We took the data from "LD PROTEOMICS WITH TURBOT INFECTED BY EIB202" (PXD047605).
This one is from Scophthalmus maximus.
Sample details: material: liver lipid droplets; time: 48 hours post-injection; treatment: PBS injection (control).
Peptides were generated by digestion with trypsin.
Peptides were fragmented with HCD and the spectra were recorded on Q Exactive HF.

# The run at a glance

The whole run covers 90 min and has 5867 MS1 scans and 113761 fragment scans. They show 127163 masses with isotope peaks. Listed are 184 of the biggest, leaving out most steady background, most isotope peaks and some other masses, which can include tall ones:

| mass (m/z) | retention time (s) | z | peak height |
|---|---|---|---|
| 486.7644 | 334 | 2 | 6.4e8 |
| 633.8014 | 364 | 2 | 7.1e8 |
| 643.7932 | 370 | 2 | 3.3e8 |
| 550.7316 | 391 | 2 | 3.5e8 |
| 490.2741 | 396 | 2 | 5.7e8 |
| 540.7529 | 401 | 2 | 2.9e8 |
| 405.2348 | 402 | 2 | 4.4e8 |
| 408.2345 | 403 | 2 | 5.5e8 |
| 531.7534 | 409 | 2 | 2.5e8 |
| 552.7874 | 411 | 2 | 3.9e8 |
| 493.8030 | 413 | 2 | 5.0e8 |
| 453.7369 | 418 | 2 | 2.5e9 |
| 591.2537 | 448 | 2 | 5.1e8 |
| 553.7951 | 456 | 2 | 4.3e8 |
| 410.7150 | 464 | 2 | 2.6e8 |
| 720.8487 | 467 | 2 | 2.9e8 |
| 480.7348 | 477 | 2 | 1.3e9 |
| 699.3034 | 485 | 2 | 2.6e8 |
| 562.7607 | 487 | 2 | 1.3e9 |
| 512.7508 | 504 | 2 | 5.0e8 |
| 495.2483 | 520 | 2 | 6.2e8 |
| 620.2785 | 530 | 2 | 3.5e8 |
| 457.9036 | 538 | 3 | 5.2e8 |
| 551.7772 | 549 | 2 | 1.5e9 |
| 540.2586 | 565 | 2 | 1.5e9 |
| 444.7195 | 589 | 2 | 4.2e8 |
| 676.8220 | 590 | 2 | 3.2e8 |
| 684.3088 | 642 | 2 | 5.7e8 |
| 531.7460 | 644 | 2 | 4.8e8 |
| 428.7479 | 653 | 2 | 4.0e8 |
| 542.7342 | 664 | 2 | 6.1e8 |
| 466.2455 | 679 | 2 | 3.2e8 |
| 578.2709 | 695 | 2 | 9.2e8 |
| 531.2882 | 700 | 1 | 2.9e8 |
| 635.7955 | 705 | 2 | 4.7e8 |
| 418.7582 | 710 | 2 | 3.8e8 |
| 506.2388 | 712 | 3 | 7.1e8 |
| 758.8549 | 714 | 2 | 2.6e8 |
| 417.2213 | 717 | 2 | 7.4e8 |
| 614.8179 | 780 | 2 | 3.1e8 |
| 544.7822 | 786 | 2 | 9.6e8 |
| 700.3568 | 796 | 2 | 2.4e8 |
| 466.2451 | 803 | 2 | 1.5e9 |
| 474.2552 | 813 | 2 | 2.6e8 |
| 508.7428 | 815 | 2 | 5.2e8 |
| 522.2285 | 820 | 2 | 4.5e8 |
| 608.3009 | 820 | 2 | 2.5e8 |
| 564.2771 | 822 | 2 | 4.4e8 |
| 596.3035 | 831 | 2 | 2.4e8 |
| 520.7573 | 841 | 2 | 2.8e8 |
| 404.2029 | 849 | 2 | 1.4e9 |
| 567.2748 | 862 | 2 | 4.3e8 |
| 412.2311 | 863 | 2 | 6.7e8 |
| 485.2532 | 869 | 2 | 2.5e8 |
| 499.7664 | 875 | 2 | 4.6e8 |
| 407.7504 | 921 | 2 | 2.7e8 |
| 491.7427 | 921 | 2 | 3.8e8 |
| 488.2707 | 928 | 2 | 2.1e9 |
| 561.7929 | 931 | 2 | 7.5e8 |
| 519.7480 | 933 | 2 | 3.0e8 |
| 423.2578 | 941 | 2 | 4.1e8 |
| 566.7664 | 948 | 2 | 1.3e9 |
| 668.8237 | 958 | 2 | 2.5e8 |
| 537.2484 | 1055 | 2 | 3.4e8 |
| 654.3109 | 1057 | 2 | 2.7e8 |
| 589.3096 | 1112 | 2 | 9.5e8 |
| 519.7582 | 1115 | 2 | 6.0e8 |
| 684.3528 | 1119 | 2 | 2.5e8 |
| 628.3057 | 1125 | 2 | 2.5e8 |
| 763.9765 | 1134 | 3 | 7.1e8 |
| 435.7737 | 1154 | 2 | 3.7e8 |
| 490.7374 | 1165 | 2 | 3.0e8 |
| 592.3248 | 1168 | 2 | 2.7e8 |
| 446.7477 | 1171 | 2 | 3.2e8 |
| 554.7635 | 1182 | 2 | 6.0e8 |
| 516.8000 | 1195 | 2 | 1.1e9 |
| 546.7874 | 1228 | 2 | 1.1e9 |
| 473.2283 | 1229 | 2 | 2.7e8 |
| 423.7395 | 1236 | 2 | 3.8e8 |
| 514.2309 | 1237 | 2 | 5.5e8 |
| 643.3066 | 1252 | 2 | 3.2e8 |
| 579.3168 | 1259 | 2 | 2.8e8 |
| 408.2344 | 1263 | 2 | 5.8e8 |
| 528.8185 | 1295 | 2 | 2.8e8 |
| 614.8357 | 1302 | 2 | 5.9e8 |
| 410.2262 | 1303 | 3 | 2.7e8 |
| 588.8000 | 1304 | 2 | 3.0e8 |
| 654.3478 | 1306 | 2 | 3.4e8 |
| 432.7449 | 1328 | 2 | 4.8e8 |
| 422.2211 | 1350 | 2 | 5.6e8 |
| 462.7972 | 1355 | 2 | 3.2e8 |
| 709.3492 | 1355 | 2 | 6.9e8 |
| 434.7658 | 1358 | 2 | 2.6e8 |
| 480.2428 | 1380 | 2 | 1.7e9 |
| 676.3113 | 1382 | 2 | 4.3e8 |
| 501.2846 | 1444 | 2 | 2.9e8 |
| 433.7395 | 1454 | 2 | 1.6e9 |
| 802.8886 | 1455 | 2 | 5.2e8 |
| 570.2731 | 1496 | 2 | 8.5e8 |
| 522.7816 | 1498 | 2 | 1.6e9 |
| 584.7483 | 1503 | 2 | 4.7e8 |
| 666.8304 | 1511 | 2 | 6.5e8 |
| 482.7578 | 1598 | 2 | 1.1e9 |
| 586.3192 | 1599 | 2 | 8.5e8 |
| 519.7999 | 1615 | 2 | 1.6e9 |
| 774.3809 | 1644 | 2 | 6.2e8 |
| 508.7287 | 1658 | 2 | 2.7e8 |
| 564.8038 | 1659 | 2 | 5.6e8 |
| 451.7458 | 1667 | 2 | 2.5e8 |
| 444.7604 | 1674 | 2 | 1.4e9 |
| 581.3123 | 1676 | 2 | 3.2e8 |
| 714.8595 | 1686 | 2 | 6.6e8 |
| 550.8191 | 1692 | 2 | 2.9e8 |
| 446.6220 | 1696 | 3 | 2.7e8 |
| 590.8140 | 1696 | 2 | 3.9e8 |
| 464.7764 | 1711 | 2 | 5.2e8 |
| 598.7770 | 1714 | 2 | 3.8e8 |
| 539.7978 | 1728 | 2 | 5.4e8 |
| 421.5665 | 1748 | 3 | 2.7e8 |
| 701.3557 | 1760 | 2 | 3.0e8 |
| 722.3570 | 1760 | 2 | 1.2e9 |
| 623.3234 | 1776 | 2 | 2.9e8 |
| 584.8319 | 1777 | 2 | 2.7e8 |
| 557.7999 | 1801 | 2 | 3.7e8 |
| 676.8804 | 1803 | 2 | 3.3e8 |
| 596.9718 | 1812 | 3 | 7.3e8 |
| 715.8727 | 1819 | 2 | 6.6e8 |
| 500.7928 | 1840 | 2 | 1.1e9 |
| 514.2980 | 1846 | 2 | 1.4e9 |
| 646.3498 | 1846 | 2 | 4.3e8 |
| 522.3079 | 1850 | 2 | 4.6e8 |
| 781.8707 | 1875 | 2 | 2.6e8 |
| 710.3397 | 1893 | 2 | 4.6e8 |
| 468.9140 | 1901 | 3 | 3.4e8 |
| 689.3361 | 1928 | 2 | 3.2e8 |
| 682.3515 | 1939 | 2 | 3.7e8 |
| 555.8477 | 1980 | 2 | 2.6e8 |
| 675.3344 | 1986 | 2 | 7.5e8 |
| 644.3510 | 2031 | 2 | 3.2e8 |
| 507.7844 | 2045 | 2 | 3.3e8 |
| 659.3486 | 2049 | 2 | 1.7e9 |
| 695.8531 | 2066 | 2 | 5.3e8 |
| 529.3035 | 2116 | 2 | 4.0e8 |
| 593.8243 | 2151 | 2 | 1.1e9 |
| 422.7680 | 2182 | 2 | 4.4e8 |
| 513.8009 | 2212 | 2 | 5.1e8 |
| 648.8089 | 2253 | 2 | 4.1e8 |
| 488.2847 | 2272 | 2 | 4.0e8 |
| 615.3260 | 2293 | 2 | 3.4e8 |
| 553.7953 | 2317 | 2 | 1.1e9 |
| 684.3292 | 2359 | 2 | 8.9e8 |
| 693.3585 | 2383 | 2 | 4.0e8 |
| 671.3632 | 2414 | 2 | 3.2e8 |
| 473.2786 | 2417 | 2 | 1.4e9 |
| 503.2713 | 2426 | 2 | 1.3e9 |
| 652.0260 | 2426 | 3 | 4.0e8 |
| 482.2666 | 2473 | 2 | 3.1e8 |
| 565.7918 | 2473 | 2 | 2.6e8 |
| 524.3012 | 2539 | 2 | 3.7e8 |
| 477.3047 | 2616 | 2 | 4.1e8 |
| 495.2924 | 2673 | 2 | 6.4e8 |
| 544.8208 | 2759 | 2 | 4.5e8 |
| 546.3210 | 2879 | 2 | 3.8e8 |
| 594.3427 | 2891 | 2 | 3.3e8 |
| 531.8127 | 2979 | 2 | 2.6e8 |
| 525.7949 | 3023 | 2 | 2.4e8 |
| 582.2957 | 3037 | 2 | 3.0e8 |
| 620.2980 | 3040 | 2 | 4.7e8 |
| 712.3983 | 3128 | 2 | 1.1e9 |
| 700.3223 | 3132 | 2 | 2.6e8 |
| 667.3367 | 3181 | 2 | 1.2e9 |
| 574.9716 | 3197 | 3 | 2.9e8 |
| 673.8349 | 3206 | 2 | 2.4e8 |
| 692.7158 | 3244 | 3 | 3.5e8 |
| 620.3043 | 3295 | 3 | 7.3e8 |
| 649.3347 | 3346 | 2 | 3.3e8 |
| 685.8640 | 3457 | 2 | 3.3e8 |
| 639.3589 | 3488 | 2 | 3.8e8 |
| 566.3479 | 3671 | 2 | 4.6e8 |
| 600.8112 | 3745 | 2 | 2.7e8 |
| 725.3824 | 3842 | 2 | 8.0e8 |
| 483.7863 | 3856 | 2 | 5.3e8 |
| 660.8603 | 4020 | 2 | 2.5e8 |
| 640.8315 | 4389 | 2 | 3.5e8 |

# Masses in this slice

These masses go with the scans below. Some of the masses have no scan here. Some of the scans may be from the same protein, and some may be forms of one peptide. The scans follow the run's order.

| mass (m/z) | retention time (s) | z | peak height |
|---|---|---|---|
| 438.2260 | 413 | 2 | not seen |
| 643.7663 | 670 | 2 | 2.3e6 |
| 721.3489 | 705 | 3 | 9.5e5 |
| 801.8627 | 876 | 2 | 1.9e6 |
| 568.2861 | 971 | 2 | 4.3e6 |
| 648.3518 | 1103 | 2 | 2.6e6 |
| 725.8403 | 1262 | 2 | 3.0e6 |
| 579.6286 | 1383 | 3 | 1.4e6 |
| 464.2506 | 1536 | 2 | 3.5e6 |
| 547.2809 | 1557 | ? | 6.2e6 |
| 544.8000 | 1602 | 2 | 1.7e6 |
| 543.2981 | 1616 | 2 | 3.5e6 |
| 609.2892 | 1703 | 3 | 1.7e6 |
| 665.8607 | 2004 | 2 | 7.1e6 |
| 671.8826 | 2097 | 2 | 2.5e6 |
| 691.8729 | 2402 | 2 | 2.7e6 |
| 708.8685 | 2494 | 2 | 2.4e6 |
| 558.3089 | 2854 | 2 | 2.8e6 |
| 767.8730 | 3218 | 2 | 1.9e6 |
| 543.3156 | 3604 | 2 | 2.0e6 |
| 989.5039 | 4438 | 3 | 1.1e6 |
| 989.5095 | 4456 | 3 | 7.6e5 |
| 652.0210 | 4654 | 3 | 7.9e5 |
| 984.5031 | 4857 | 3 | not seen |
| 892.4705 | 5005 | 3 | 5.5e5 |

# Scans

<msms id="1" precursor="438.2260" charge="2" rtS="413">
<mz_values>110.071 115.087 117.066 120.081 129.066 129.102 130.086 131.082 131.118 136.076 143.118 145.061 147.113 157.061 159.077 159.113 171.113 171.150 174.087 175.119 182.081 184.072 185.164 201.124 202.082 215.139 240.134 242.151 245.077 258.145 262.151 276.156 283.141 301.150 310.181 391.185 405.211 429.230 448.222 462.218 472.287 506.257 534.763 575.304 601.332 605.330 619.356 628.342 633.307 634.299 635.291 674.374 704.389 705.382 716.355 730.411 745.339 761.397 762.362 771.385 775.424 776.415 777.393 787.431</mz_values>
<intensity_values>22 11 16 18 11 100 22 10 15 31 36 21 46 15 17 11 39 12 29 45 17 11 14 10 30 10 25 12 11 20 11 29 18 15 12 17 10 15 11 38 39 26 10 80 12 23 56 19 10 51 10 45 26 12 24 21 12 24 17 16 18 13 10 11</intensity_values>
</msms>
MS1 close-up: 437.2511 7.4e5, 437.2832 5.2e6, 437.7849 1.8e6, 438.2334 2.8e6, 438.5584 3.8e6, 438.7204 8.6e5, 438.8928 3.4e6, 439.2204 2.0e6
Fragment annotation: 129.102 y_1-H2O, 130.086 y_1-NH3, 147.113 y_1, 174.087 a_2, 184.072 b_2-H2O, 202.082 b_2, 258.145 y_2-H2O, 276.156 y_2, 283.141 b_3-H2O, 301.150 b_3, 391.185 y_3, 462.218 y_4, 575.304 y_5, 674.374 y_6
Rank 1: NSVLADEK, 0.99

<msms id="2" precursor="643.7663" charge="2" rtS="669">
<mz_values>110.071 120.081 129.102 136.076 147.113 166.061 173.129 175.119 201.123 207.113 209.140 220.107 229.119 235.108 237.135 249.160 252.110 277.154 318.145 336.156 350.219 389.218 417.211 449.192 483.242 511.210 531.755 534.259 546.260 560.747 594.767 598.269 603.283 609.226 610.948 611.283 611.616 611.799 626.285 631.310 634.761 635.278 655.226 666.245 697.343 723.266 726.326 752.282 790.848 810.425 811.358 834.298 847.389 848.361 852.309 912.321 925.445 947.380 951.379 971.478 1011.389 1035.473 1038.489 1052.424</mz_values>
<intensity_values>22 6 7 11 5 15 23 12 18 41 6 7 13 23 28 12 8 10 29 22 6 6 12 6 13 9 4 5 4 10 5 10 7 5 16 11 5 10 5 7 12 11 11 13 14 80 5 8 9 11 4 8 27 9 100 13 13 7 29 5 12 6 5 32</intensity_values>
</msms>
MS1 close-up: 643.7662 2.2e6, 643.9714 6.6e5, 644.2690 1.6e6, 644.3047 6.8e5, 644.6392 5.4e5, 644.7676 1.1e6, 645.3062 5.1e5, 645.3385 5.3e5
Fragment annotation: 120.081 immonium F, 173.129 int. TV-CO, 175.119 y_1, 201.123 int. TV, 207.113 a_2, 229.119 int. VE, 235.108 b_2, 318.145 b_3-H2O, 336.156 b_3, 417.211 b_4-H2O, 449.192 y_4, 546.260 b_5-H2O, 603.283 b_6-H2O, 609.226 y_5, 634.761 prec-H2O²⁺, 666.245 y_6, 723.266 y_7, 834.298 y_8-H2O, 852.309 y_8, 951.379 y_9, 1052.424 y_10
Rank 1: SFTVEGGC[Carbamidomethyl]C[Carbamidomethyl]GGR, 0.99
Probably co-isolated: VHLENMGSHDIVDGNHR (3+), giving 237.135 b_2, 350.219 b_3, 483.242 y_4, 598.269 y_5, 697.343 y_6, 810.425 y_7, 925.445 y_8

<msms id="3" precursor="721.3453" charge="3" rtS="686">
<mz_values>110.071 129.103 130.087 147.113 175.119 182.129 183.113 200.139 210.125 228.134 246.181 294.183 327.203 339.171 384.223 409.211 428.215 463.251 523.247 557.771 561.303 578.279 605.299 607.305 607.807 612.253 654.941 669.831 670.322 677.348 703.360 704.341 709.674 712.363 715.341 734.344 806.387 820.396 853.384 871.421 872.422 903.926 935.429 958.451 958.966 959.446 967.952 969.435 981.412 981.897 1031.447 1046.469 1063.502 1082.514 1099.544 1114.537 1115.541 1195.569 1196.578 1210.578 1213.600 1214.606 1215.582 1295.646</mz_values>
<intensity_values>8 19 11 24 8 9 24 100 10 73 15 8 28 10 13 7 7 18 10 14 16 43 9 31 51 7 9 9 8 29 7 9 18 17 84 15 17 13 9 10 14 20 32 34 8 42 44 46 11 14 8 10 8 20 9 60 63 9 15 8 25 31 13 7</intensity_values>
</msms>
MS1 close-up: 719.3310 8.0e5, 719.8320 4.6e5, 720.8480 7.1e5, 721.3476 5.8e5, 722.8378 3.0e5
Fragment annotation: 129.103 y_1-H2O, 130.087 y_1-NH3, 147.113 y_1, 200.139 a_2, 210.125 b_2-H2O, 228.134 b_2, 339.171 y_7²⁺, 463.251 y_5, 523.247 y_10-H2O²⁺, 578.279 y_6, 605.299 b_10-H2O²⁺, 669.831 b_11-H2O²⁺, 670.322 b_11-NH3²⁺, 677.348 y_7, 715.341 prec-H2O³⁺, 734.344 b_12-H2O²⁺, 806.387 y_8, 853.384 y_15²⁺, 903.926 y_16²⁺, 935.429 y_9, 959.446 y_17-NH3²⁺, 967.952 y_17²⁺, 969.435 b_8-NH3, 1046.469 y_10-NH3, 1063.502 y_10, 1082.514 b_9-NH3, 1099.544 b_9, 1210.578 b_10-NH3
Rank 1: QVQTERDELQEEVN[Deamidated]GSTAK, 0.99

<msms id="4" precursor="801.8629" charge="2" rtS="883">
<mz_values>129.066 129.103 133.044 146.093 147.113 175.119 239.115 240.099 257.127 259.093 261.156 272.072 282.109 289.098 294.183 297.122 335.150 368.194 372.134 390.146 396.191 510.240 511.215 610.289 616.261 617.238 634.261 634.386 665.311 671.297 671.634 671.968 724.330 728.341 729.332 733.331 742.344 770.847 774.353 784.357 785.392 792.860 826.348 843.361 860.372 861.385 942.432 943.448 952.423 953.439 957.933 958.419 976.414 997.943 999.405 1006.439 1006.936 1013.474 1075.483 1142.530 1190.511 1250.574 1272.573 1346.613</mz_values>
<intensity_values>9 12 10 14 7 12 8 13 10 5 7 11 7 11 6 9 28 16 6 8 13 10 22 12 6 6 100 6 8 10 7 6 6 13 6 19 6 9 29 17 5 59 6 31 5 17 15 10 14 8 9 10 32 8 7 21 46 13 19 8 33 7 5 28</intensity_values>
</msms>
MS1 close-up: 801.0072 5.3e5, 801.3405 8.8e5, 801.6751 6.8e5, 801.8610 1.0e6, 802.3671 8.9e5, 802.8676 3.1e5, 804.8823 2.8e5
Fragment annotation: 133.044 immonium C(cam), 175.119 y_1, 239.115 b_2-H2O, 240.099 b_2-NH3, 257.127 b_2, 297.122 b_3-NH3, 335.150 y_2, 396.191 b_4-NH3, 510.240 b_5-H2O, 511.215 b_5-NH3, 610.289 b_6-NH3, 616.261 y_5-H2O, 617.238 y_5-NH3, 634.261 y_5, 724.330 b_7-H2O, 729.332 y_13-NH3²⁺, 733.331 y_6, 742.344 b_7, 792.860 prec-H2O²⁺, 861.385 y_7, 958.419 y_8-H2O, 976.414 y_8, 1075.483 y_9, 1190.511 y_10, 1250.574 b_12-H2O, 1272.573 y_11-NH3, 1346.613 y_12
Rank 1: QQGVDVDQVPSDC[Carbamidomethyl]R, 0.99

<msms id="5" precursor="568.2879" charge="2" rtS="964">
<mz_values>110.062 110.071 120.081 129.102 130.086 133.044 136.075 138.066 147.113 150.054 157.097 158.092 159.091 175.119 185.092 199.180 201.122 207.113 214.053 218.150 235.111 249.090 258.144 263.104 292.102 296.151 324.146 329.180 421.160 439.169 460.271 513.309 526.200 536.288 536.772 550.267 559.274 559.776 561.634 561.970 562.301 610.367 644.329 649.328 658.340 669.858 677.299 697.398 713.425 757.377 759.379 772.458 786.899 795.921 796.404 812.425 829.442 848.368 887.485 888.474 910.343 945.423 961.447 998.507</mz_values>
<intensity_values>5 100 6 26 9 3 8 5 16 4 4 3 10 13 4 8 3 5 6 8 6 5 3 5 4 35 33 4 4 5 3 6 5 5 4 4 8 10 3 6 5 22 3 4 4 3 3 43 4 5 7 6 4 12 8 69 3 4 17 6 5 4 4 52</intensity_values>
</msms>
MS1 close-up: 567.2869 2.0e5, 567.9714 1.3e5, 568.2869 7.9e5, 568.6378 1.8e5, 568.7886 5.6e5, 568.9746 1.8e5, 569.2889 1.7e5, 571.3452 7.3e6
Fragment annotation: 110.071 immonium H, 157.097 int. SP-CO, 158.092 y_1-NH3, 159.091 immonium W, 175.119 y_1, 185.092 int. SP, 296.151 a_2, 324.146 b_2, 421.160 b_3-H2O, 439.169 b_3, 513.309 y_5, 526.200 b_4, 559.274 prec-H2O²⁺, 559.776 prec-NH3²⁺, 610.367 y_6, 697.398 y_7, 812.425 y_8, 848.368 b_8, 961.447 b_9, 998.507 y_9
Rank 1: HWDSPPAGLR, 0.99

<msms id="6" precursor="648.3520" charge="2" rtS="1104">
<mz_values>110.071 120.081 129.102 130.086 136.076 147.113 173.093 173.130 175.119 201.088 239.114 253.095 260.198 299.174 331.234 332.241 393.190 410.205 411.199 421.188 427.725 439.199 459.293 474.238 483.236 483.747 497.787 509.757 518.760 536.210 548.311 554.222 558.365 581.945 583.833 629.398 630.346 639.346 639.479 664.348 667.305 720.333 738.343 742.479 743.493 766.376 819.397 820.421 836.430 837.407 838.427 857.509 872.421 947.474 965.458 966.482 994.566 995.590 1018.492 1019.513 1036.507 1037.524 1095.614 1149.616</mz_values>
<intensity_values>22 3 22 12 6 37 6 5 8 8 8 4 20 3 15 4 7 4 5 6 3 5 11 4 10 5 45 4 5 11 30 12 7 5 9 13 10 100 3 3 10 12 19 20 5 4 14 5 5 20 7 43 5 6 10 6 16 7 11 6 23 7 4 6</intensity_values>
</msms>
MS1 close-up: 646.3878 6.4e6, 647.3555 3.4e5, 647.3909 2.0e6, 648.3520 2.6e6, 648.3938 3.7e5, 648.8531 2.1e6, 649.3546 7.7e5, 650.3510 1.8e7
Fragment annotation: 110.071 immonium H, 129.102 y_1-H2O, 130.086 y_1-NH3, 147.113 y_1, 173.093 a_2, 201.088 b_2, 239.114 int. TH, 253.095 int. HD, 260.198 y_2, 299.174 int. AVQ, 331.234 y_3, 410.205 b_8-H2O²⁺, 411.199 a_4, 421.188 b_4-H2O, 439.199 b_4, 459.293 y_4, 474.238 b_9-H2O²⁺, 483.236 b_9²⁺, 497.787 y_9²⁺, 509.757 b_10-H2O²⁺, 518.760 b_10²⁺, 536.210 b_5-H2O, 548.311 y_10²⁺, 554.222 b_5, 558.365 y_5, 583.833 y_11²⁺, 629.398 y_6, 639.346 prec-H2O²⁺, 667.305 b_6, 720.333 b_7-H2O, 738.343 b_7, 742.479 y_7, 819.397 b_8-H2O, 837.407 b_8, 857.509 y_8, 965.458 b_9, 994.566 y_9, 1018.492 b_10-H2O, 1036.507 b_10, 1095.614 y_10, 1149.616 y_11-NH3
Rank 1: EATHDLAVQALK, 0.99

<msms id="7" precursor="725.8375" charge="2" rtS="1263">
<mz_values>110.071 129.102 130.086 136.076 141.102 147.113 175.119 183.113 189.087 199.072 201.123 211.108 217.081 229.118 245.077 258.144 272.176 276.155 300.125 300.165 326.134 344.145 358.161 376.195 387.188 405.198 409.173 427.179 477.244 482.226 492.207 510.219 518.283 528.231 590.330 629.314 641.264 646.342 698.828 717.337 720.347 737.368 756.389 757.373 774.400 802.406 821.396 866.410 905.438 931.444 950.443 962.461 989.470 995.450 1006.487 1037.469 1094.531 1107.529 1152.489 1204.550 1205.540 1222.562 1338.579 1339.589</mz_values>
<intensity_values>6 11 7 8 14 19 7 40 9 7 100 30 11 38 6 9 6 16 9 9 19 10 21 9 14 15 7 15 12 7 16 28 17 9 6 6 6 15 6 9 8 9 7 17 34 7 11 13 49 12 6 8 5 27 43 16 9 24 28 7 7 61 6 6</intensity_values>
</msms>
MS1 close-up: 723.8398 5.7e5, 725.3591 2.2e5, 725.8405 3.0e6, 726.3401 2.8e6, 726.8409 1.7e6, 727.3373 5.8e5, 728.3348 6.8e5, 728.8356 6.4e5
Fragment annotation: 129.102 y_1-H2O, 130.086 y_1-NH3, 147.113 y_1, 189.087 int. DT-CO, 199.072 int. DT-H2O, 201.123 a_2, 211.108 b_2-H2O, 217.081 int. DT, 229.118 b_2, 258.144 y_2-H2O, 276.155 y_2, 326.134 b_3-H2O, 344.145 b_3, 387.188 y_3-H2O, 405.198 y_3, 427.179 b_4-H2O, 518.283 y_4, 528.231 b_5-H2O, 629.314 y_5-NH3, 646.342 y_5, 756.389 y_6-H2O, 757.373 y_6-NH3, 774.400 y_6, 905.438 y_7, 989.470 y_8-NH3, 1006.487 y_8, 1107.529 y_9, 1204.550 y_10-H2O, 1205.540 y_10-NH3, 1222.562 y_10
Rank 1: EVDTTMQQLEEK, 0.99
Probably co-isolated: IDEVEEM[Oxidation]LTSNR (2+), giving 175.119 y_1, 358.161 b_3, 376.195 y_3, 477.244 y_4, 590.330 y_5, 866.410 y_7, 995.450 y_8, 1338.579 y_11

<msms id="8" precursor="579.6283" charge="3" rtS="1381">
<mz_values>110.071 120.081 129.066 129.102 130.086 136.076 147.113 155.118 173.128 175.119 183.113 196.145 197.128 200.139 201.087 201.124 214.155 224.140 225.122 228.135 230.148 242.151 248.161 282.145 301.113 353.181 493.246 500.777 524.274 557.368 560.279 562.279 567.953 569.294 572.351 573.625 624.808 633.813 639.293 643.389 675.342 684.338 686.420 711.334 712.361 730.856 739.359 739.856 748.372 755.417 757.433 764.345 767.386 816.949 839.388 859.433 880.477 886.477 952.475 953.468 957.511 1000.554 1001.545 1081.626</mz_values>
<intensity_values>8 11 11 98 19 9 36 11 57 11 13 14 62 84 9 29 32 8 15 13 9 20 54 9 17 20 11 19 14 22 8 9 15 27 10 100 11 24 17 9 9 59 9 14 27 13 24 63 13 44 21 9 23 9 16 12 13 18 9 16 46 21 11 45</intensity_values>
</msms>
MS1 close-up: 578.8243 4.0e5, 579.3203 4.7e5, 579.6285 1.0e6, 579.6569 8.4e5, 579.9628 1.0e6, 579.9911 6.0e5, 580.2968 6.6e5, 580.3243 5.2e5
Fragment annotation: 120.081 immonium F, 129.102 y_1-H2O, 130.086 y_1-NH3, 147.113 y_1, 214.155 a_2, 224.140 b_2-H2O, 225.122 b_2-NH3, 230.148 y_2-H2O, 242.151 b_2, 248.161 y_2, 353.181 b_3-NH3, 524.274 y_4, 560.279 y_9-H2O²⁺, 569.294 y_9²⁺, 573.625 prec-H2O³⁺, 624.808 y_10-H2O²⁺, 633.813 y_10²⁺, 639.293 y_5, 675.342 y_11-H2O²⁺, 684.338 y_11²⁺, 711.334 b_6-H2O, 739.359 y_12-H2O²⁺, 739.856 y_12-NH3²⁺, 748.372 y_12²⁺, 767.386 y_6, 839.388 b_7-H2O, 880.477 y_7, 952.475 b_8-H2O, 953.468 b_8-NH3
Rank 1: QLQTEEQLKDFETK, 0.99

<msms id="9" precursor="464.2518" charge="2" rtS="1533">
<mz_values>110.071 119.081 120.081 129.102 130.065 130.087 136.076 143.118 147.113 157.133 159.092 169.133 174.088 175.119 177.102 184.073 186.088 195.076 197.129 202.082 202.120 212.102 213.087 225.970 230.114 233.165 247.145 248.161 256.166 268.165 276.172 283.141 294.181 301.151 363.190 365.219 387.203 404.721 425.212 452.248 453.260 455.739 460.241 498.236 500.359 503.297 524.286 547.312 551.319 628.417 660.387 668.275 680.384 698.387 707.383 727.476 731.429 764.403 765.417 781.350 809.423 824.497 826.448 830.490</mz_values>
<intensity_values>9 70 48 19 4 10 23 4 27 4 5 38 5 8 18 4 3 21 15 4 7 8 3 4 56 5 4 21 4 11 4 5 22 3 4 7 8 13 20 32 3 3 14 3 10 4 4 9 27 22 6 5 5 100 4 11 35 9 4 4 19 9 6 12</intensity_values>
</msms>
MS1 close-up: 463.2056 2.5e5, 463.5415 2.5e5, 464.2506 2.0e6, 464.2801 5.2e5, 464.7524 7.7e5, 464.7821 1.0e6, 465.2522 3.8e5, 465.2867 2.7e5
Fragment annotation: 120.081 immonium F, 129.102 y_1-H2O, 130.087 y_1-NH3, 147.113 y_1, 202.120 a_2, 212.102 b_2-H2O, 213.087 b_2-NH3, 230.114 b_2, 247.145 int. FV, 276.172 y_2-H2O, 294.181 y_2, 365.219 y_3, 404.721 y_7-H2O²⁺, 452.248 y_4, 455.739 prec-NH3²⁺, 551.319 y_5, 698.387 y_6, 809.423 y_7-NH3, 826.448 y_7
Rank 1: TQFVSAFK, 0.99

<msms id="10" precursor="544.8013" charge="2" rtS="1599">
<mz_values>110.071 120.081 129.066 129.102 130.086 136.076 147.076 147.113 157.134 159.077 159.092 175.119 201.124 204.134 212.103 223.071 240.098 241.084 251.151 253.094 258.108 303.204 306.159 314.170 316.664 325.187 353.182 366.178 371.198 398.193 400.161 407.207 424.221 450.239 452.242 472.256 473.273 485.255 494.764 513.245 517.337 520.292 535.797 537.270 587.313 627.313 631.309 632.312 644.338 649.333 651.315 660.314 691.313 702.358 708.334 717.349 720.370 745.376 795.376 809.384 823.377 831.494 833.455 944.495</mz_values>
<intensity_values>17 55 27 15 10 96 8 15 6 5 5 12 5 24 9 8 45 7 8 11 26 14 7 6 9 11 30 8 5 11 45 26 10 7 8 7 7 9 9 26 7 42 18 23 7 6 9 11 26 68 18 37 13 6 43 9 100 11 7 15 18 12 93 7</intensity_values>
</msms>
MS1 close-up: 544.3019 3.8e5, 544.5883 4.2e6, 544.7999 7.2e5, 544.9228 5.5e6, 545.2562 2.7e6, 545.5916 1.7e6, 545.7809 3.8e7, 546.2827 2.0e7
Fragment annotation: 129.102 y_1-H2O, 130.086 y_1-NH3, 147.113 y_1, 240.098 b_2-H2O, 241.084 b_2-NH3, 258.108 b_2, 472.256 y_10-NH3²⁺, 517.337 y_5, 535.797 prec-H2O²⁺, 831.494 y_9
Rank 1: QESGGLGISIK, 0.90
Probably co-isolated: FDHIFYTGNSM[Oxidation]VGK (3+), giving 204.134 y_2, 303.204 y_3, 400.161 b_3, 450.239 y_4, 513.245 b_4, 537.270 y_5, 651.315 y_6, 660.314 b_5, 708.334 y_7, 809.384 y_8, 823.377 b_6

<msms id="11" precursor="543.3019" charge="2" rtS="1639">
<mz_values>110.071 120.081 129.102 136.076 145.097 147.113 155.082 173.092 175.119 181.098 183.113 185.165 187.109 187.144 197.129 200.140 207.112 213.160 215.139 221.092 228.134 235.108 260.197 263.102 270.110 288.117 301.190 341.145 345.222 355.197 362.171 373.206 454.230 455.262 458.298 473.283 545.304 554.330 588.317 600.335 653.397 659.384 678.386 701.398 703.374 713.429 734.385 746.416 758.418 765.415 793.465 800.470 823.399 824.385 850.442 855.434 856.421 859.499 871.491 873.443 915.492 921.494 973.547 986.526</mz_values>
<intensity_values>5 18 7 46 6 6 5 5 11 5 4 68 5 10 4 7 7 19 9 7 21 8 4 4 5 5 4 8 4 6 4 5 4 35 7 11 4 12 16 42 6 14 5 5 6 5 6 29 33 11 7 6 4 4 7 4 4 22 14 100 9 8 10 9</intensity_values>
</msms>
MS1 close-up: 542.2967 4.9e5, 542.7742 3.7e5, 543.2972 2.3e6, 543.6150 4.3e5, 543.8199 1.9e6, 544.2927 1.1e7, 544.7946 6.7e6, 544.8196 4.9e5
Fragment annotation: 175.119 y_1, 185.165 a_2, 213.160 b_2, 345.222 y_3, 473.283 y_4, 588.317 y_5, 701.398 y_6, 758.418 y_7, 855.434 y_8-H2O, 856.421 y_8-NH3, 873.443 y_8, 986.526 y_9
Rank 1: VIDGLDQGLR, 0.99
Probably co-isolated: ATDFVVPGPGK (2+), giving 147.113 y_1, 173.092 b_2, 288.117 b_3, 301.190 y_3, 455.262 y_5, 554.330 y_6, 653.397 y_7, 800.470 y_8, 915.492 y_9

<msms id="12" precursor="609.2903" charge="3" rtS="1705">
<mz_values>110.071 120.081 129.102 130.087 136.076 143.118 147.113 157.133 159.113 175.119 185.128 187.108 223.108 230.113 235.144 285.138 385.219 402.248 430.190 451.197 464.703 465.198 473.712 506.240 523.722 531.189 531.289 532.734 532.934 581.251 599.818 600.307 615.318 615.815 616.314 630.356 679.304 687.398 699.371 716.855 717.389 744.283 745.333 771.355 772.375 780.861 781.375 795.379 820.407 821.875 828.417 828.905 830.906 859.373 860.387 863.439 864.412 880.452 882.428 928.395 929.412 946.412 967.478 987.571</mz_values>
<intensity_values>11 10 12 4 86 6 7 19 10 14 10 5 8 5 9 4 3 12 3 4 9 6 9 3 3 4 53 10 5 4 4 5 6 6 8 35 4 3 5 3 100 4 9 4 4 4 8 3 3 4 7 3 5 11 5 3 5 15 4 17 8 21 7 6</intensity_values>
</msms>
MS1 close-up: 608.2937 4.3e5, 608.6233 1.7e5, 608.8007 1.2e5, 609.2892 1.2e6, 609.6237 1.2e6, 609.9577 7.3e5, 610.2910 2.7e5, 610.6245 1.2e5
Fragment annotation: 110.071 immonium H, 120.081 immonium F, 136.076 immonium Y, 157.133 a_2, 159.113 int. SV-CO, 175.119 y_1, 185.128 b_2, 187.108 int. SV, 385.219 y_3-NH3, 402.248 y_3, 430.190 b_7²⁺, 464.703 b_8-H2O²⁺, 465.198 b_8-NH3²⁺, 473.712 b_8²⁺, 531.289 y_4, 630.356 y_5, 679.304 y_11²⁺, 699.371 y_6-H2O, 717.389 y_6, 745.333 b_6, 795.379 b_7-CH4SO, 859.373 b_7, 880.452 y_7, 928.395 b_8-H2O, 946.412 b_8, 967.478 y_8
Rank 1: ALFHM[Oxidation]ENSYSVENIR, 0.99

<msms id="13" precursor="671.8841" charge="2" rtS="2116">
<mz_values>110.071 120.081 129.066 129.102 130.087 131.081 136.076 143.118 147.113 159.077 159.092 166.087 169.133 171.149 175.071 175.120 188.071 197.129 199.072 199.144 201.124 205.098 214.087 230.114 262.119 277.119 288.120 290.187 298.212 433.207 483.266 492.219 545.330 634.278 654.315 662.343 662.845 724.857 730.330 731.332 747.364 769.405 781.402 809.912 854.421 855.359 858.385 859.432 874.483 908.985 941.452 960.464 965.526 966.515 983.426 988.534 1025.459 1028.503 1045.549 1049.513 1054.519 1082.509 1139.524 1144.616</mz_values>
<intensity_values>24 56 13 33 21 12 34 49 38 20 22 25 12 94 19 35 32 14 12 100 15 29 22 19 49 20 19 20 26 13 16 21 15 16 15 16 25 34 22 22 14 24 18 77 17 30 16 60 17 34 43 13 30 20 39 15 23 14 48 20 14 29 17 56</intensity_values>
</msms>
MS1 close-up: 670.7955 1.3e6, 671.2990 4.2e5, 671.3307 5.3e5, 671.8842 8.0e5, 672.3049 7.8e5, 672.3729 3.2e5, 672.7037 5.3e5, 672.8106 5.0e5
Fragment annotation: 129.102 y_1-H2O, 130.087 y_1-NH3, 147.113 y_1, 171.149 a_2, 199.144 b_2, 298.212 b_3, 545.330 y_5, 781.402 b_8-NH3, 874.483 y_8, 988.534 y_9, 1045.549 y_10, 1144.616 y_11
Rank 1: VVVGNTEVGIEVK, 0.99

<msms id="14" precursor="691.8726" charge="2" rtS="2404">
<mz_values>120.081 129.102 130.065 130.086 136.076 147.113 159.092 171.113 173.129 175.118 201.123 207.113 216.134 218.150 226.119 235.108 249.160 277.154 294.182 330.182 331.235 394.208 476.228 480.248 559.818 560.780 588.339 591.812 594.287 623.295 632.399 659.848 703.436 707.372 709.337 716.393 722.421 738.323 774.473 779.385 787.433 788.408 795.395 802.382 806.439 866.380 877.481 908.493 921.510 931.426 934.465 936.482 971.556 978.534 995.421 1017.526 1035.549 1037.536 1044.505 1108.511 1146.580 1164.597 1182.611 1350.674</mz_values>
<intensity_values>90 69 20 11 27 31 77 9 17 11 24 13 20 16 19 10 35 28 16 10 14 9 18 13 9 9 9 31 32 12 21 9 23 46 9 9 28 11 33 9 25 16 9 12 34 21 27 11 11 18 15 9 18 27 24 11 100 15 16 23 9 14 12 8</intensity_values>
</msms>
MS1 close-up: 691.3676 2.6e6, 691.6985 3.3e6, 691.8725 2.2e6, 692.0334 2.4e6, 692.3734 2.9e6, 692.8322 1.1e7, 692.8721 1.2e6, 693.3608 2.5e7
Fragment annotation: 120.081 immonium F, 129.102 y_1-H2O, 130.086 y_1-NH3, 147.113 y_1, 173.129 a_2, 201.123 b_2, 218.150 y_2, 330.182 b_3-H2O, 331.235 y_3, 559.818 y_12-CH4SO²⁺, 591.812 y_12²⁺, 632.399 y_6, 703.436 y_7, 774.473 y_8, 921.510 y_9, 971.556 y_11-CH4SO, 978.534 y_10, 1035.549 y_11, 1182.611 y_12
Rank 1: LSFGGM[Oxidation]AATTVLAK, 0.99
Probably co-isolated: ISKPAPQWEGTAVINGEFK (3+), giving 294.182 y_2, 480.248 y_4, 594.287 y_5, 707.372 y_6, 722.421 b_7, 806.439 y_7, 877.481 y_8, 908.493 b_8, 1037.536 b_9, 1164.597 y_11, 1350.674 y_12

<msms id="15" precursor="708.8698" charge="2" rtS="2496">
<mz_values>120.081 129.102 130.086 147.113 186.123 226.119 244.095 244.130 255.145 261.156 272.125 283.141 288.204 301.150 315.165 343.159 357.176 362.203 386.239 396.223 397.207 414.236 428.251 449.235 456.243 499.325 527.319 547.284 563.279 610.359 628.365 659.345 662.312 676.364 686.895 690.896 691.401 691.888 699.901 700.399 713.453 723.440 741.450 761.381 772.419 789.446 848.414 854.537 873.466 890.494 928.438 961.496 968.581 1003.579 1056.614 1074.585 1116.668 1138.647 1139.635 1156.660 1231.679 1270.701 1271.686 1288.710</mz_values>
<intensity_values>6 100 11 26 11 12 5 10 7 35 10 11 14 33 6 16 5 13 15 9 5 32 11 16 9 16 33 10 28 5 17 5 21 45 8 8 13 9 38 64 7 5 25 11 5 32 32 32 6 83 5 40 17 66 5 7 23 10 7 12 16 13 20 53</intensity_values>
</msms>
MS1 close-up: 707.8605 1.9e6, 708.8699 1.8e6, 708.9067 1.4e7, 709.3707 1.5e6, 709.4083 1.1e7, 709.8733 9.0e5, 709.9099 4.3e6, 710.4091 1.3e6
Fragment annotation: 129.102 a_2, 244.095 int. GDA, 244.130 a_3, 272.125 b_3, 288.204 y_2, 315.165 a_4, 343.159 b_4, 357.176 int. GDAI, 428.251 a_5, 456.243 b_5, 547.284 y_5, 659.345 y_13²⁺, 662.312 y_6, 761.381 y_7, 848.414 y_8, 961.496 y_9, 1074.585 y_10
Rank 1: VGDAILSVN[Deamidated]GSDLR, 0.99

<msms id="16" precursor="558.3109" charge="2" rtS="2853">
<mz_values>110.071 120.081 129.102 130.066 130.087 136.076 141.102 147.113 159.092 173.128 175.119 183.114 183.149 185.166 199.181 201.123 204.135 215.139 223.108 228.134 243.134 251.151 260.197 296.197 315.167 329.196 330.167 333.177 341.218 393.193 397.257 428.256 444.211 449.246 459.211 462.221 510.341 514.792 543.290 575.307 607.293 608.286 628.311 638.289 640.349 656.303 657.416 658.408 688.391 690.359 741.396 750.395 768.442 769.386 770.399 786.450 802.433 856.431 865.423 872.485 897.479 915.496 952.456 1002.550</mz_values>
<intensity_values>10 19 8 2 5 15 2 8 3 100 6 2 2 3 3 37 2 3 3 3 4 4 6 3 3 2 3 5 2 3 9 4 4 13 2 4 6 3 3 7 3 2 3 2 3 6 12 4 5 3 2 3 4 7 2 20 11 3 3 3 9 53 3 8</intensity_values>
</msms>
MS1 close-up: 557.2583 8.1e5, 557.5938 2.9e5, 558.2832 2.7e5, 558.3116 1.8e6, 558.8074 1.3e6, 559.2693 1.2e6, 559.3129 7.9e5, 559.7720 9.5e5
Fragment annotation: 110.071 immonium H, 120.081 immonium F, 129.102 y_1-H2O, 130.087 y_1-NH3, 147.113 y_1, 173.128 a_2, 183.114 b_2-H2O, 201.123 b_2, 215.139 int. LE-CO, 243.134 int. LE, 251.151 int. LH, 260.197 y_2, 330.167 b_3, 397.257 y_3, 449.246 y_7-H2O²⁺, 459.211 b_4, 510.341 y_4, 514.792 y_8²⁺, 657.416 y_5, 768.442 y_6-H2O, 786.450 y_6, 856.431 b_7, 897.479 y_7-H2O, 915.496 y_7
Rank 1: SLEEFLHLK, 0.99

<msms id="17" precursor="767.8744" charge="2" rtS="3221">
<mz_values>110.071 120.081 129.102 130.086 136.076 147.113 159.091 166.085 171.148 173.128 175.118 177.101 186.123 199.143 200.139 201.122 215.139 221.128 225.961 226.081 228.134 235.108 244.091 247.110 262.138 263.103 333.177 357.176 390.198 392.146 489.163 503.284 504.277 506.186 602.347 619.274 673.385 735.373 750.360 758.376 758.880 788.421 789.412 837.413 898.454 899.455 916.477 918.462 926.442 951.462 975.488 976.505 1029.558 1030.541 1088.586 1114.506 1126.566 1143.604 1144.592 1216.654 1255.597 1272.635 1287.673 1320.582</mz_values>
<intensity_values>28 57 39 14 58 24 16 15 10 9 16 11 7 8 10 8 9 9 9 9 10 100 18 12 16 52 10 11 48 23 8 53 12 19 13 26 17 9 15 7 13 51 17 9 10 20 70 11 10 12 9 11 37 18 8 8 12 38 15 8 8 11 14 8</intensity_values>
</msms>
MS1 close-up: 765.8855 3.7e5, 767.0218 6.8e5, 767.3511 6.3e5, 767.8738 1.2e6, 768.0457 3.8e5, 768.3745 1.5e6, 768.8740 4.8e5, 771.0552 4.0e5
Fragment annotation: 120.081 immonium F, 129.102 y_1-H2O, 130.086 y_1-NH3, 147.113 y_1, 200.139 int. NL-CO, 226.081 int. EN-H2O, 228.134 int. NL, 235.108 a_2, 244.091 int. EN, 262.138 y_2, 263.103 b_2, 333.177 y_3, 357.176 int. ENL, 390.198 y_4, 392.146 b_3, 489.163 b_4-NH3, 503.284 y_5, 506.186 b_4, 602.347 y_6, 619.274 b_5, 673.385 y_7, 758.880 prec-H2O²⁺, 788.421 y_8, 898.454 y_9-H2O, 899.455 y_9-NH3, 916.477 y_9, 1029.558 y_10, 1126.566 y_11-NH3, 1143.604 y_11, 1255.597 b_12-H2O, 1272.635 y_12
Rank 1: DFENLQDAVLGADK, 0.99

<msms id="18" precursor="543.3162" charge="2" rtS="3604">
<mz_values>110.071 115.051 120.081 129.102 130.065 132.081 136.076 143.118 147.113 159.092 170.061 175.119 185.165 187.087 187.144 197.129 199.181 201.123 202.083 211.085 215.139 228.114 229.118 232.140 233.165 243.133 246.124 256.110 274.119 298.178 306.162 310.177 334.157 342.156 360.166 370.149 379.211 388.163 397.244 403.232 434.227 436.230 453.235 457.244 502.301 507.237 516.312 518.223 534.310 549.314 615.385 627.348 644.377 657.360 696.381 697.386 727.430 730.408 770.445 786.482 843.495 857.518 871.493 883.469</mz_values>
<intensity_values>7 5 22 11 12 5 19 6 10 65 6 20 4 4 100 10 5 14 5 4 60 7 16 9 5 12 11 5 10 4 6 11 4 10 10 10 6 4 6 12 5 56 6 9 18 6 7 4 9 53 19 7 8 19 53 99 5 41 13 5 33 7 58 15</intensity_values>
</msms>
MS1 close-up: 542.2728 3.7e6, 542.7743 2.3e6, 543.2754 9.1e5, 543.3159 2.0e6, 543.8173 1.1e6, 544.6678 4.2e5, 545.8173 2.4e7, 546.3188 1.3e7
Fragment annotation: 120.081 immonium F, 129.102 y_1-H2O, 136.076 immonium Y, 147.113 y_1, 187.144 a_2, 197.129 b_2-H2O, 215.139 b_2, 298.178 b_3-H2O, 310.177 y_2, 457.244 y_3, 534.310 prec-H2O²⁺, 657.360 y_5, 770.445 y_6, 871.493 y_7
Rank 1: TLTLSLFYK, 0.95
Probably co-isolated: GGSWFLGFGR (2+), giving 115.051 b_2, 175.119 y_1, 202.083 b_3, 232.140 y_2, 379.211 y_3, 388.163 b_4, 436.230 y_4, 549.314 y_5, 696.381 y_6

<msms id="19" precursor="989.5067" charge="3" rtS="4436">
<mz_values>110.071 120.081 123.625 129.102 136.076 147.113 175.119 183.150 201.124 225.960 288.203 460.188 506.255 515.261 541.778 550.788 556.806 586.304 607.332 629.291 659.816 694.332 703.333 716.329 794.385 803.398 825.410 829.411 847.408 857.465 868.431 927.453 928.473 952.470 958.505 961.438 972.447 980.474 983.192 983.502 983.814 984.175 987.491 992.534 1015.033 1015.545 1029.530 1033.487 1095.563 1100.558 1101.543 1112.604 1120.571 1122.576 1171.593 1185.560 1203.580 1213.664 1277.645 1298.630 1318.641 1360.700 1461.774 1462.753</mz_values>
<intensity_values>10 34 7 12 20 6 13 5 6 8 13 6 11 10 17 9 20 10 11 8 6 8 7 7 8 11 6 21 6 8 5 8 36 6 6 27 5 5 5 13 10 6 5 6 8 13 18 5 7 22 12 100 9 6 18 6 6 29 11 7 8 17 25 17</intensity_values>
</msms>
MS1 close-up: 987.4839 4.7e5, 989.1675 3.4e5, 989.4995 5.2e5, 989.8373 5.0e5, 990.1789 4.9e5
Fragment annotation: 120.081 immonium F, 175.119 y_1, 201.124 int. IS, 288.203 y_2, 506.255 b_9-H2O²⁺, 515.261 b_9²⁺, 541.778 b_10-H2O²⁺, 550.788 b_10²⁺, 556.806 y_10²⁺, 586.304 b_11²⁺, 607.332 y_11²⁺, 629.291 b_5, 659.816 b_12²⁺, 694.332 b_13-H2O²⁺, 703.333 b_13²⁺, 716.329 b_6, 794.385 b_15-H2O²⁺, 803.398 b_15²⁺, 829.411 b_7, 868.431 b_16-NH3²⁺, 927.453 b_17²⁺, 928.473 b_8, 983.502 prec-NH3³⁺, 1015.545 y_9, 1029.530 b_9, 1095.563 y_10-NH3, 1100.558 b_10, 1112.604 y_10, 1171.593 b_11, 1213.664 y_11, 1318.641 b_12, 1360.700 y_12, 1461.774 y_13
Rank 1: REDDISIVTAAM[Oxidation]SVTFTPGTNVIQDLR via the M+1 peak, 0.99

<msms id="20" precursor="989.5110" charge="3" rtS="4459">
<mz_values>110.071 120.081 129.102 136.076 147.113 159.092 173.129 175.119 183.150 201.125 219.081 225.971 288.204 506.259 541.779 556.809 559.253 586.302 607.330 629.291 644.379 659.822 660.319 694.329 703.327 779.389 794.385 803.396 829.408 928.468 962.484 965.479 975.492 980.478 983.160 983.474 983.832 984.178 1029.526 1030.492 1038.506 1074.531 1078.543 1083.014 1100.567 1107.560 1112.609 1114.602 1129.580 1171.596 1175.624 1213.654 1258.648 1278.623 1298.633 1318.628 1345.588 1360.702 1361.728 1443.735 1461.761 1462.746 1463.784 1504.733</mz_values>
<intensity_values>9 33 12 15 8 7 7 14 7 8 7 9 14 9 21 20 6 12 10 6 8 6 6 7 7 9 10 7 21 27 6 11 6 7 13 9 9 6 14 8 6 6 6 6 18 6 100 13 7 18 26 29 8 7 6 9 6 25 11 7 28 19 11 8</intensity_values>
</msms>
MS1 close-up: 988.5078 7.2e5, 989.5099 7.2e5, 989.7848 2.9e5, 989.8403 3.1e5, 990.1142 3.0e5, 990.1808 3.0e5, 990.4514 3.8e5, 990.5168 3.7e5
Fragment annotation: 120.081 immonium F, 173.129 int. IS-CO, 175.119 y_1, 201.125 int. IS, 219.081 int. AM[Oxidation], 288.204 y_2, 506.259 b_9-H2O²⁺, 541.779 b_10-H2O²⁺, 556.809 y_10²⁺, 586.302 b_11²⁺, 607.330 y_11²⁺, 629.291 b_5, 644.379 y_5, 659.822 b_12²⁺, 660.319 b_12²⁺ iso1, 694.329 b_13-H2O²⁺, 703.327 b_13²⁺, 794.385 b_15-H2O²⁺, 803.396 b_15²⁺, 829.408 b_7, 928.468 b_8, 983.160 prec-H2O³⁺, 1029.526 b_9, 1100.567 b_10, 1112.609 y_10, 1171.596 b_11, 1213.654 y_11, 1318.628 b_12, 1461.761 y_13, 1504.733 b_14
Rank 1: REDDISIVTAAM[Oxidation]SVTFTPGTNVIQDLR via the M+1 peak, 0.90

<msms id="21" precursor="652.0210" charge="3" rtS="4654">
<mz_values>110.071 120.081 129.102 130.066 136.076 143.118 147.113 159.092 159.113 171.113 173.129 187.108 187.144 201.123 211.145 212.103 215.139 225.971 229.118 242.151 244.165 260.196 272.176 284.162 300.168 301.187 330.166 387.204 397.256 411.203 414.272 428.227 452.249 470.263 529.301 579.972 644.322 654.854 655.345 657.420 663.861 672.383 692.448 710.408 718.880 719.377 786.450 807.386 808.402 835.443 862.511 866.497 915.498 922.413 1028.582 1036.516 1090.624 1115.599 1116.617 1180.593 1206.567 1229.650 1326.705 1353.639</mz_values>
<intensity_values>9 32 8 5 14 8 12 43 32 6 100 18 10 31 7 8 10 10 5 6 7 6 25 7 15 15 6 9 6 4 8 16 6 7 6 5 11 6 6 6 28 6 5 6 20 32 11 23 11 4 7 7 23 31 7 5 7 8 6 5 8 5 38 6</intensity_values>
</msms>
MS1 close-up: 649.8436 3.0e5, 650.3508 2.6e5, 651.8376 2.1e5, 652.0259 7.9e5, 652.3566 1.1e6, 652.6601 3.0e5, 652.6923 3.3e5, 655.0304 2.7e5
Against scan 16, the neutral mass is about 838.43 Da heavier. Shared peaks include scan 16's y_1, y_2, y_3, y_5, y_6 and y_7.
Fragment annotation: 110.071 immonium H, 120.081 immonium F, 129.102 y_1-H2O, 147.113 y_1, 159.092 immonium W, 173.129 a_2, 201.123 b_2, 212.103 int. PN, 242.151 int. LQ, 260.196 y_2, 330.166 int. SLE, 387.204 b_3, 397.256 y_3, 428.227 int. WLQ, 654.854 y_11-H2O²⁺, 655.345 y_11-NH3²⁺, 657.420 y_5, 663.861 y_11²⁺, 718.880 y_12-H2O²⁺, 719.377 y_12-NH3²⁺, 786.450 y_6, 915.498 y_7, 1028.582 y_8, 1115.599 y_9, 1229.650 y_10, 1326.705 y_11
Rank 1: TVWLQPNSLEEFLHLK, 0.99
Probably co-isolated: SVITSIFGNLDYDDIGPK (3+), giving 187.108 b_2, 244.165 y_2, 301.187 y_3, 414.272 y_4, 529.301 y_5, 644.322 y_6, 807.386 y_7, 922.413 y_8, 1206.567 y_11, 1353.639 y_12

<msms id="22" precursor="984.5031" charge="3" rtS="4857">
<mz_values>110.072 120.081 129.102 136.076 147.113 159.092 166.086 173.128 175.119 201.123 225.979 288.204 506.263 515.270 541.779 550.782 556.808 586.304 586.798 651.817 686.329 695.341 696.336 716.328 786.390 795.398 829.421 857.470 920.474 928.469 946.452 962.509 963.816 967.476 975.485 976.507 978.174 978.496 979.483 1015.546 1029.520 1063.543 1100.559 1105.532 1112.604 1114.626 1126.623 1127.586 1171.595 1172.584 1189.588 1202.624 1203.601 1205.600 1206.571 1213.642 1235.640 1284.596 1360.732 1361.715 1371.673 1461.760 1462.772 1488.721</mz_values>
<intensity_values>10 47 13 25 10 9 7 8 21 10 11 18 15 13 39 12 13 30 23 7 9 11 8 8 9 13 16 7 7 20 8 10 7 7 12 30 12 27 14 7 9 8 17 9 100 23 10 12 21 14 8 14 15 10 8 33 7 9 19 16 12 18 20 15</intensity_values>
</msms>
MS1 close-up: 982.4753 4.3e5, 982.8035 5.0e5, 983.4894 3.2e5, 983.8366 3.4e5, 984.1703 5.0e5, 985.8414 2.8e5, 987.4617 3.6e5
Fragment annotation: 120.081 immonium F, 173.128 int. IS-CO, 175.119 y_1, 201.123 int. IS, 288.204 y_2, 506.263 b_9-H2O²⁺, 515.270 b_9²⁺, 541.779 b_10-H2O²⁺, 550.782 b_10²⁺, 556.808 y_10²⁺, 586.304 b_11²⁺, 651.817 b_12²⁺, 686.329 b_13-H2O²⁺, 695.341 b_13²⁺, 716.328 b_6, 786.390 b_15-H2O²⁺, 795.398 b_15²⁺, 829.421 b_7, 857.470 y_7, 928.469 b_8, 978.174 prec-NH3³⁺, 1015.546 y_9, 1029.520 b_9, 1100.559 b_10, 1112.604 y_10, 1171.595 b_11, 1213.642 y_11, 1360.732 y_12, 1371.673 b_13-H2O, 1461.760 y_13, 1462.772 y_13 iso1, 1488.721 b_14
Rank 1: REDDISIVTAAMSVTFTPGTNVIQDLR via the M+2 peak, 0.99

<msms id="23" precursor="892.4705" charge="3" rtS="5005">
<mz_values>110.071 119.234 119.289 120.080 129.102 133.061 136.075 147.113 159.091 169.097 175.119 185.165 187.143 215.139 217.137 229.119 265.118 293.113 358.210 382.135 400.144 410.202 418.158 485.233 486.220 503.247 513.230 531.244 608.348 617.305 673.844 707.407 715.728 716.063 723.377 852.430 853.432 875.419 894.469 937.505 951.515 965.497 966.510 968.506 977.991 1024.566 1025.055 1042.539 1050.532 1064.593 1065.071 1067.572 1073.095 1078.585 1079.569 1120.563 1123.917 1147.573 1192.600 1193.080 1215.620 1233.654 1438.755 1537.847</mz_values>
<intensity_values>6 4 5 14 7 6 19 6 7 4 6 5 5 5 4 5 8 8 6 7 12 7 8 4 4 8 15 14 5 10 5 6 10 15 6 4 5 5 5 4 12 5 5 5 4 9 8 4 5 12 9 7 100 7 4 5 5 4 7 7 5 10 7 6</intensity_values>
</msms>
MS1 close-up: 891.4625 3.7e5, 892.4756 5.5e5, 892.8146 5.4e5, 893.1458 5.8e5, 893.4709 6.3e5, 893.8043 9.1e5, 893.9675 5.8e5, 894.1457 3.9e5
Fragment annotation: 110.071 immonium H, 120.080 immonium F, 129.102 y_1-H2O, 147.113 y_1, 187.143 int. TL-CO, 215.139 int. TL, 229.119 int. DI, 358.210 y_3, 400.144 b_5-H2O, 418.158 b_5, 503.247 a_6, 513.230 b_6-H2O, 531.244 b_6, 608.348 y_5, 723.377 y_6, 852.430 y_7, 965.497 y_8, 1024.566 y_18²⁺, 1064.593 y_19-NH3²⁺, 1073.095 y_19²⁺, 1078.585 y_9, 1120.563 b_12-H2O, 1438.755 y_12, 1537.847 y_13
Rank 1: GSGTDIPPQATLVFNVLLEDIHNPK, 0.99

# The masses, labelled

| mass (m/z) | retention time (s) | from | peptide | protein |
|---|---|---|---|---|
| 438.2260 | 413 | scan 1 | NSVLADEK | Myosin-9 (A0A6A4T2X5) |
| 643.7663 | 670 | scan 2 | SFTVEGGC[Carbamidomethyl]C[Carbamidomethyl]GGR | xanthine dehydrogenase (A0A2U9AUZ6) |
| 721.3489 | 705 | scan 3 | QVQTERDELQEEVN[Deamidated]GSTAK | Myosin-9 (A0A6A4T2X5) |
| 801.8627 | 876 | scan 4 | QQGVDVDQVPSDC[Carbamidomethyl]R | xanthine dehydrogenase (A0A2U9AUZ6) |
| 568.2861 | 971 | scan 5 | HWDSPPAGLR | sntb2 |
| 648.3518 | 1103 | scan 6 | EATHDLAVQALK | sntb2 |
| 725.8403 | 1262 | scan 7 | EVDTTMQQLEEK | Myosin-9 (A0A6A4T2X5) |
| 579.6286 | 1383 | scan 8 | QLQTEEQLKDFETK | Myosin-9 (A0A6A4T2X5) |
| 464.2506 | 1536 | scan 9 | TQFVSAFK | xanthine dehydrogenase (A0A2U9AUZ6) |
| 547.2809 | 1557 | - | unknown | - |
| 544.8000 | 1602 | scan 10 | QESGGLGISIK | sntb2 |
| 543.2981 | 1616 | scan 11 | VIDGLDQGLR | peptidylprolyl isomerase (A0A2U9CMA8) |
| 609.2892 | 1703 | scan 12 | ALFHM[Oxidation]ENSYSVENIR | a variant or close relative of xanthine dehydrogenase (A0A2U9AUZ6) |
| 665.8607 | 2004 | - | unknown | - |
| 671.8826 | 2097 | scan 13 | VVVGNTEVGIEVK | xanthine dehydrogenase (A0A2U9AUZ6) |
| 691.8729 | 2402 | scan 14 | LSFGGM[Oxidation]AATTVLAK | xanthine dehydrogenase (A0A2U9AUZ6) |
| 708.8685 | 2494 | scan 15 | VGDAILSVN[Deamidated]GSDLR | sntb2 |
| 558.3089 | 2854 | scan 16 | SLEEFLHLK | xanthine dehydrogenase (A0A2U9AUZ6) |
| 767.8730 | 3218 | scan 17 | DFENLQDAVLGADK | peptidylprolyl isomerase (A0A2U9CMA8) |
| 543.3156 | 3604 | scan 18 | TLTLSLFYK | xanthine dehydrogenase (A0A2U9AUZ6) |
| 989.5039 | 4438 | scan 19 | REDDISIVTAAM[Oxidation]SVTFTPGTNVIQDLR via the M+1 peak | xanthine dehydrogenase (A0A2U9AUZ6) |
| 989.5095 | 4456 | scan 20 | REDDISIVTAAM[Oxidation]SVTFTPGTNVIQDLR via the M+1 peak | xanthine dehydrogenase (A0A2U9AUZ6) |
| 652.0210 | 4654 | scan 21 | TVWLQPNSLEEFLHLK | xanthine dehydrogenase (A0A2U9AUZ6) |
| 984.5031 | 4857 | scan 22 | REDDISIVTAAMSVTFTPGTNVIQDLR via the M+2 peak | xanthine dehydrogenase (A0A2U9AUZ6) |
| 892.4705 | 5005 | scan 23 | GSGTDIPPQATLVFNVLLEDIHNPK | peptidylprolyl isomerase (A0A2U9CMA8) |

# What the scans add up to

- Scans 1, 3, 7 and 8: 4 peptides of Myosin-9 (F2P81_010455, A0A6A4T2X5). These scans cover residues 1192-1205, 1724-1735 and 2029-2055 of its 2568 residues.
- Scans 2, 4, 9, 12, 13, 14, 16, 18, 19, 20, 21 and 22: 10 peptides of xanthine dehydrogenase (SMAX5B_002149, A0A2U9AUZ6) or of its close relatives.
- Scans 5, 6, 10 and 15: 4 peptides of Beta-2-syntrophin (sntb2, A0A8D2ZE98). These scans cover residues 50-59, 169-179 and 207-232 of its 560 residues.
- Scans 11, 17 and 23: 3 peptides of peptidylprolyl isomerase (F2P81_022360, A0A2U9CMA8). These scans cover residues 223-247 and 402-425 of its 566 residues.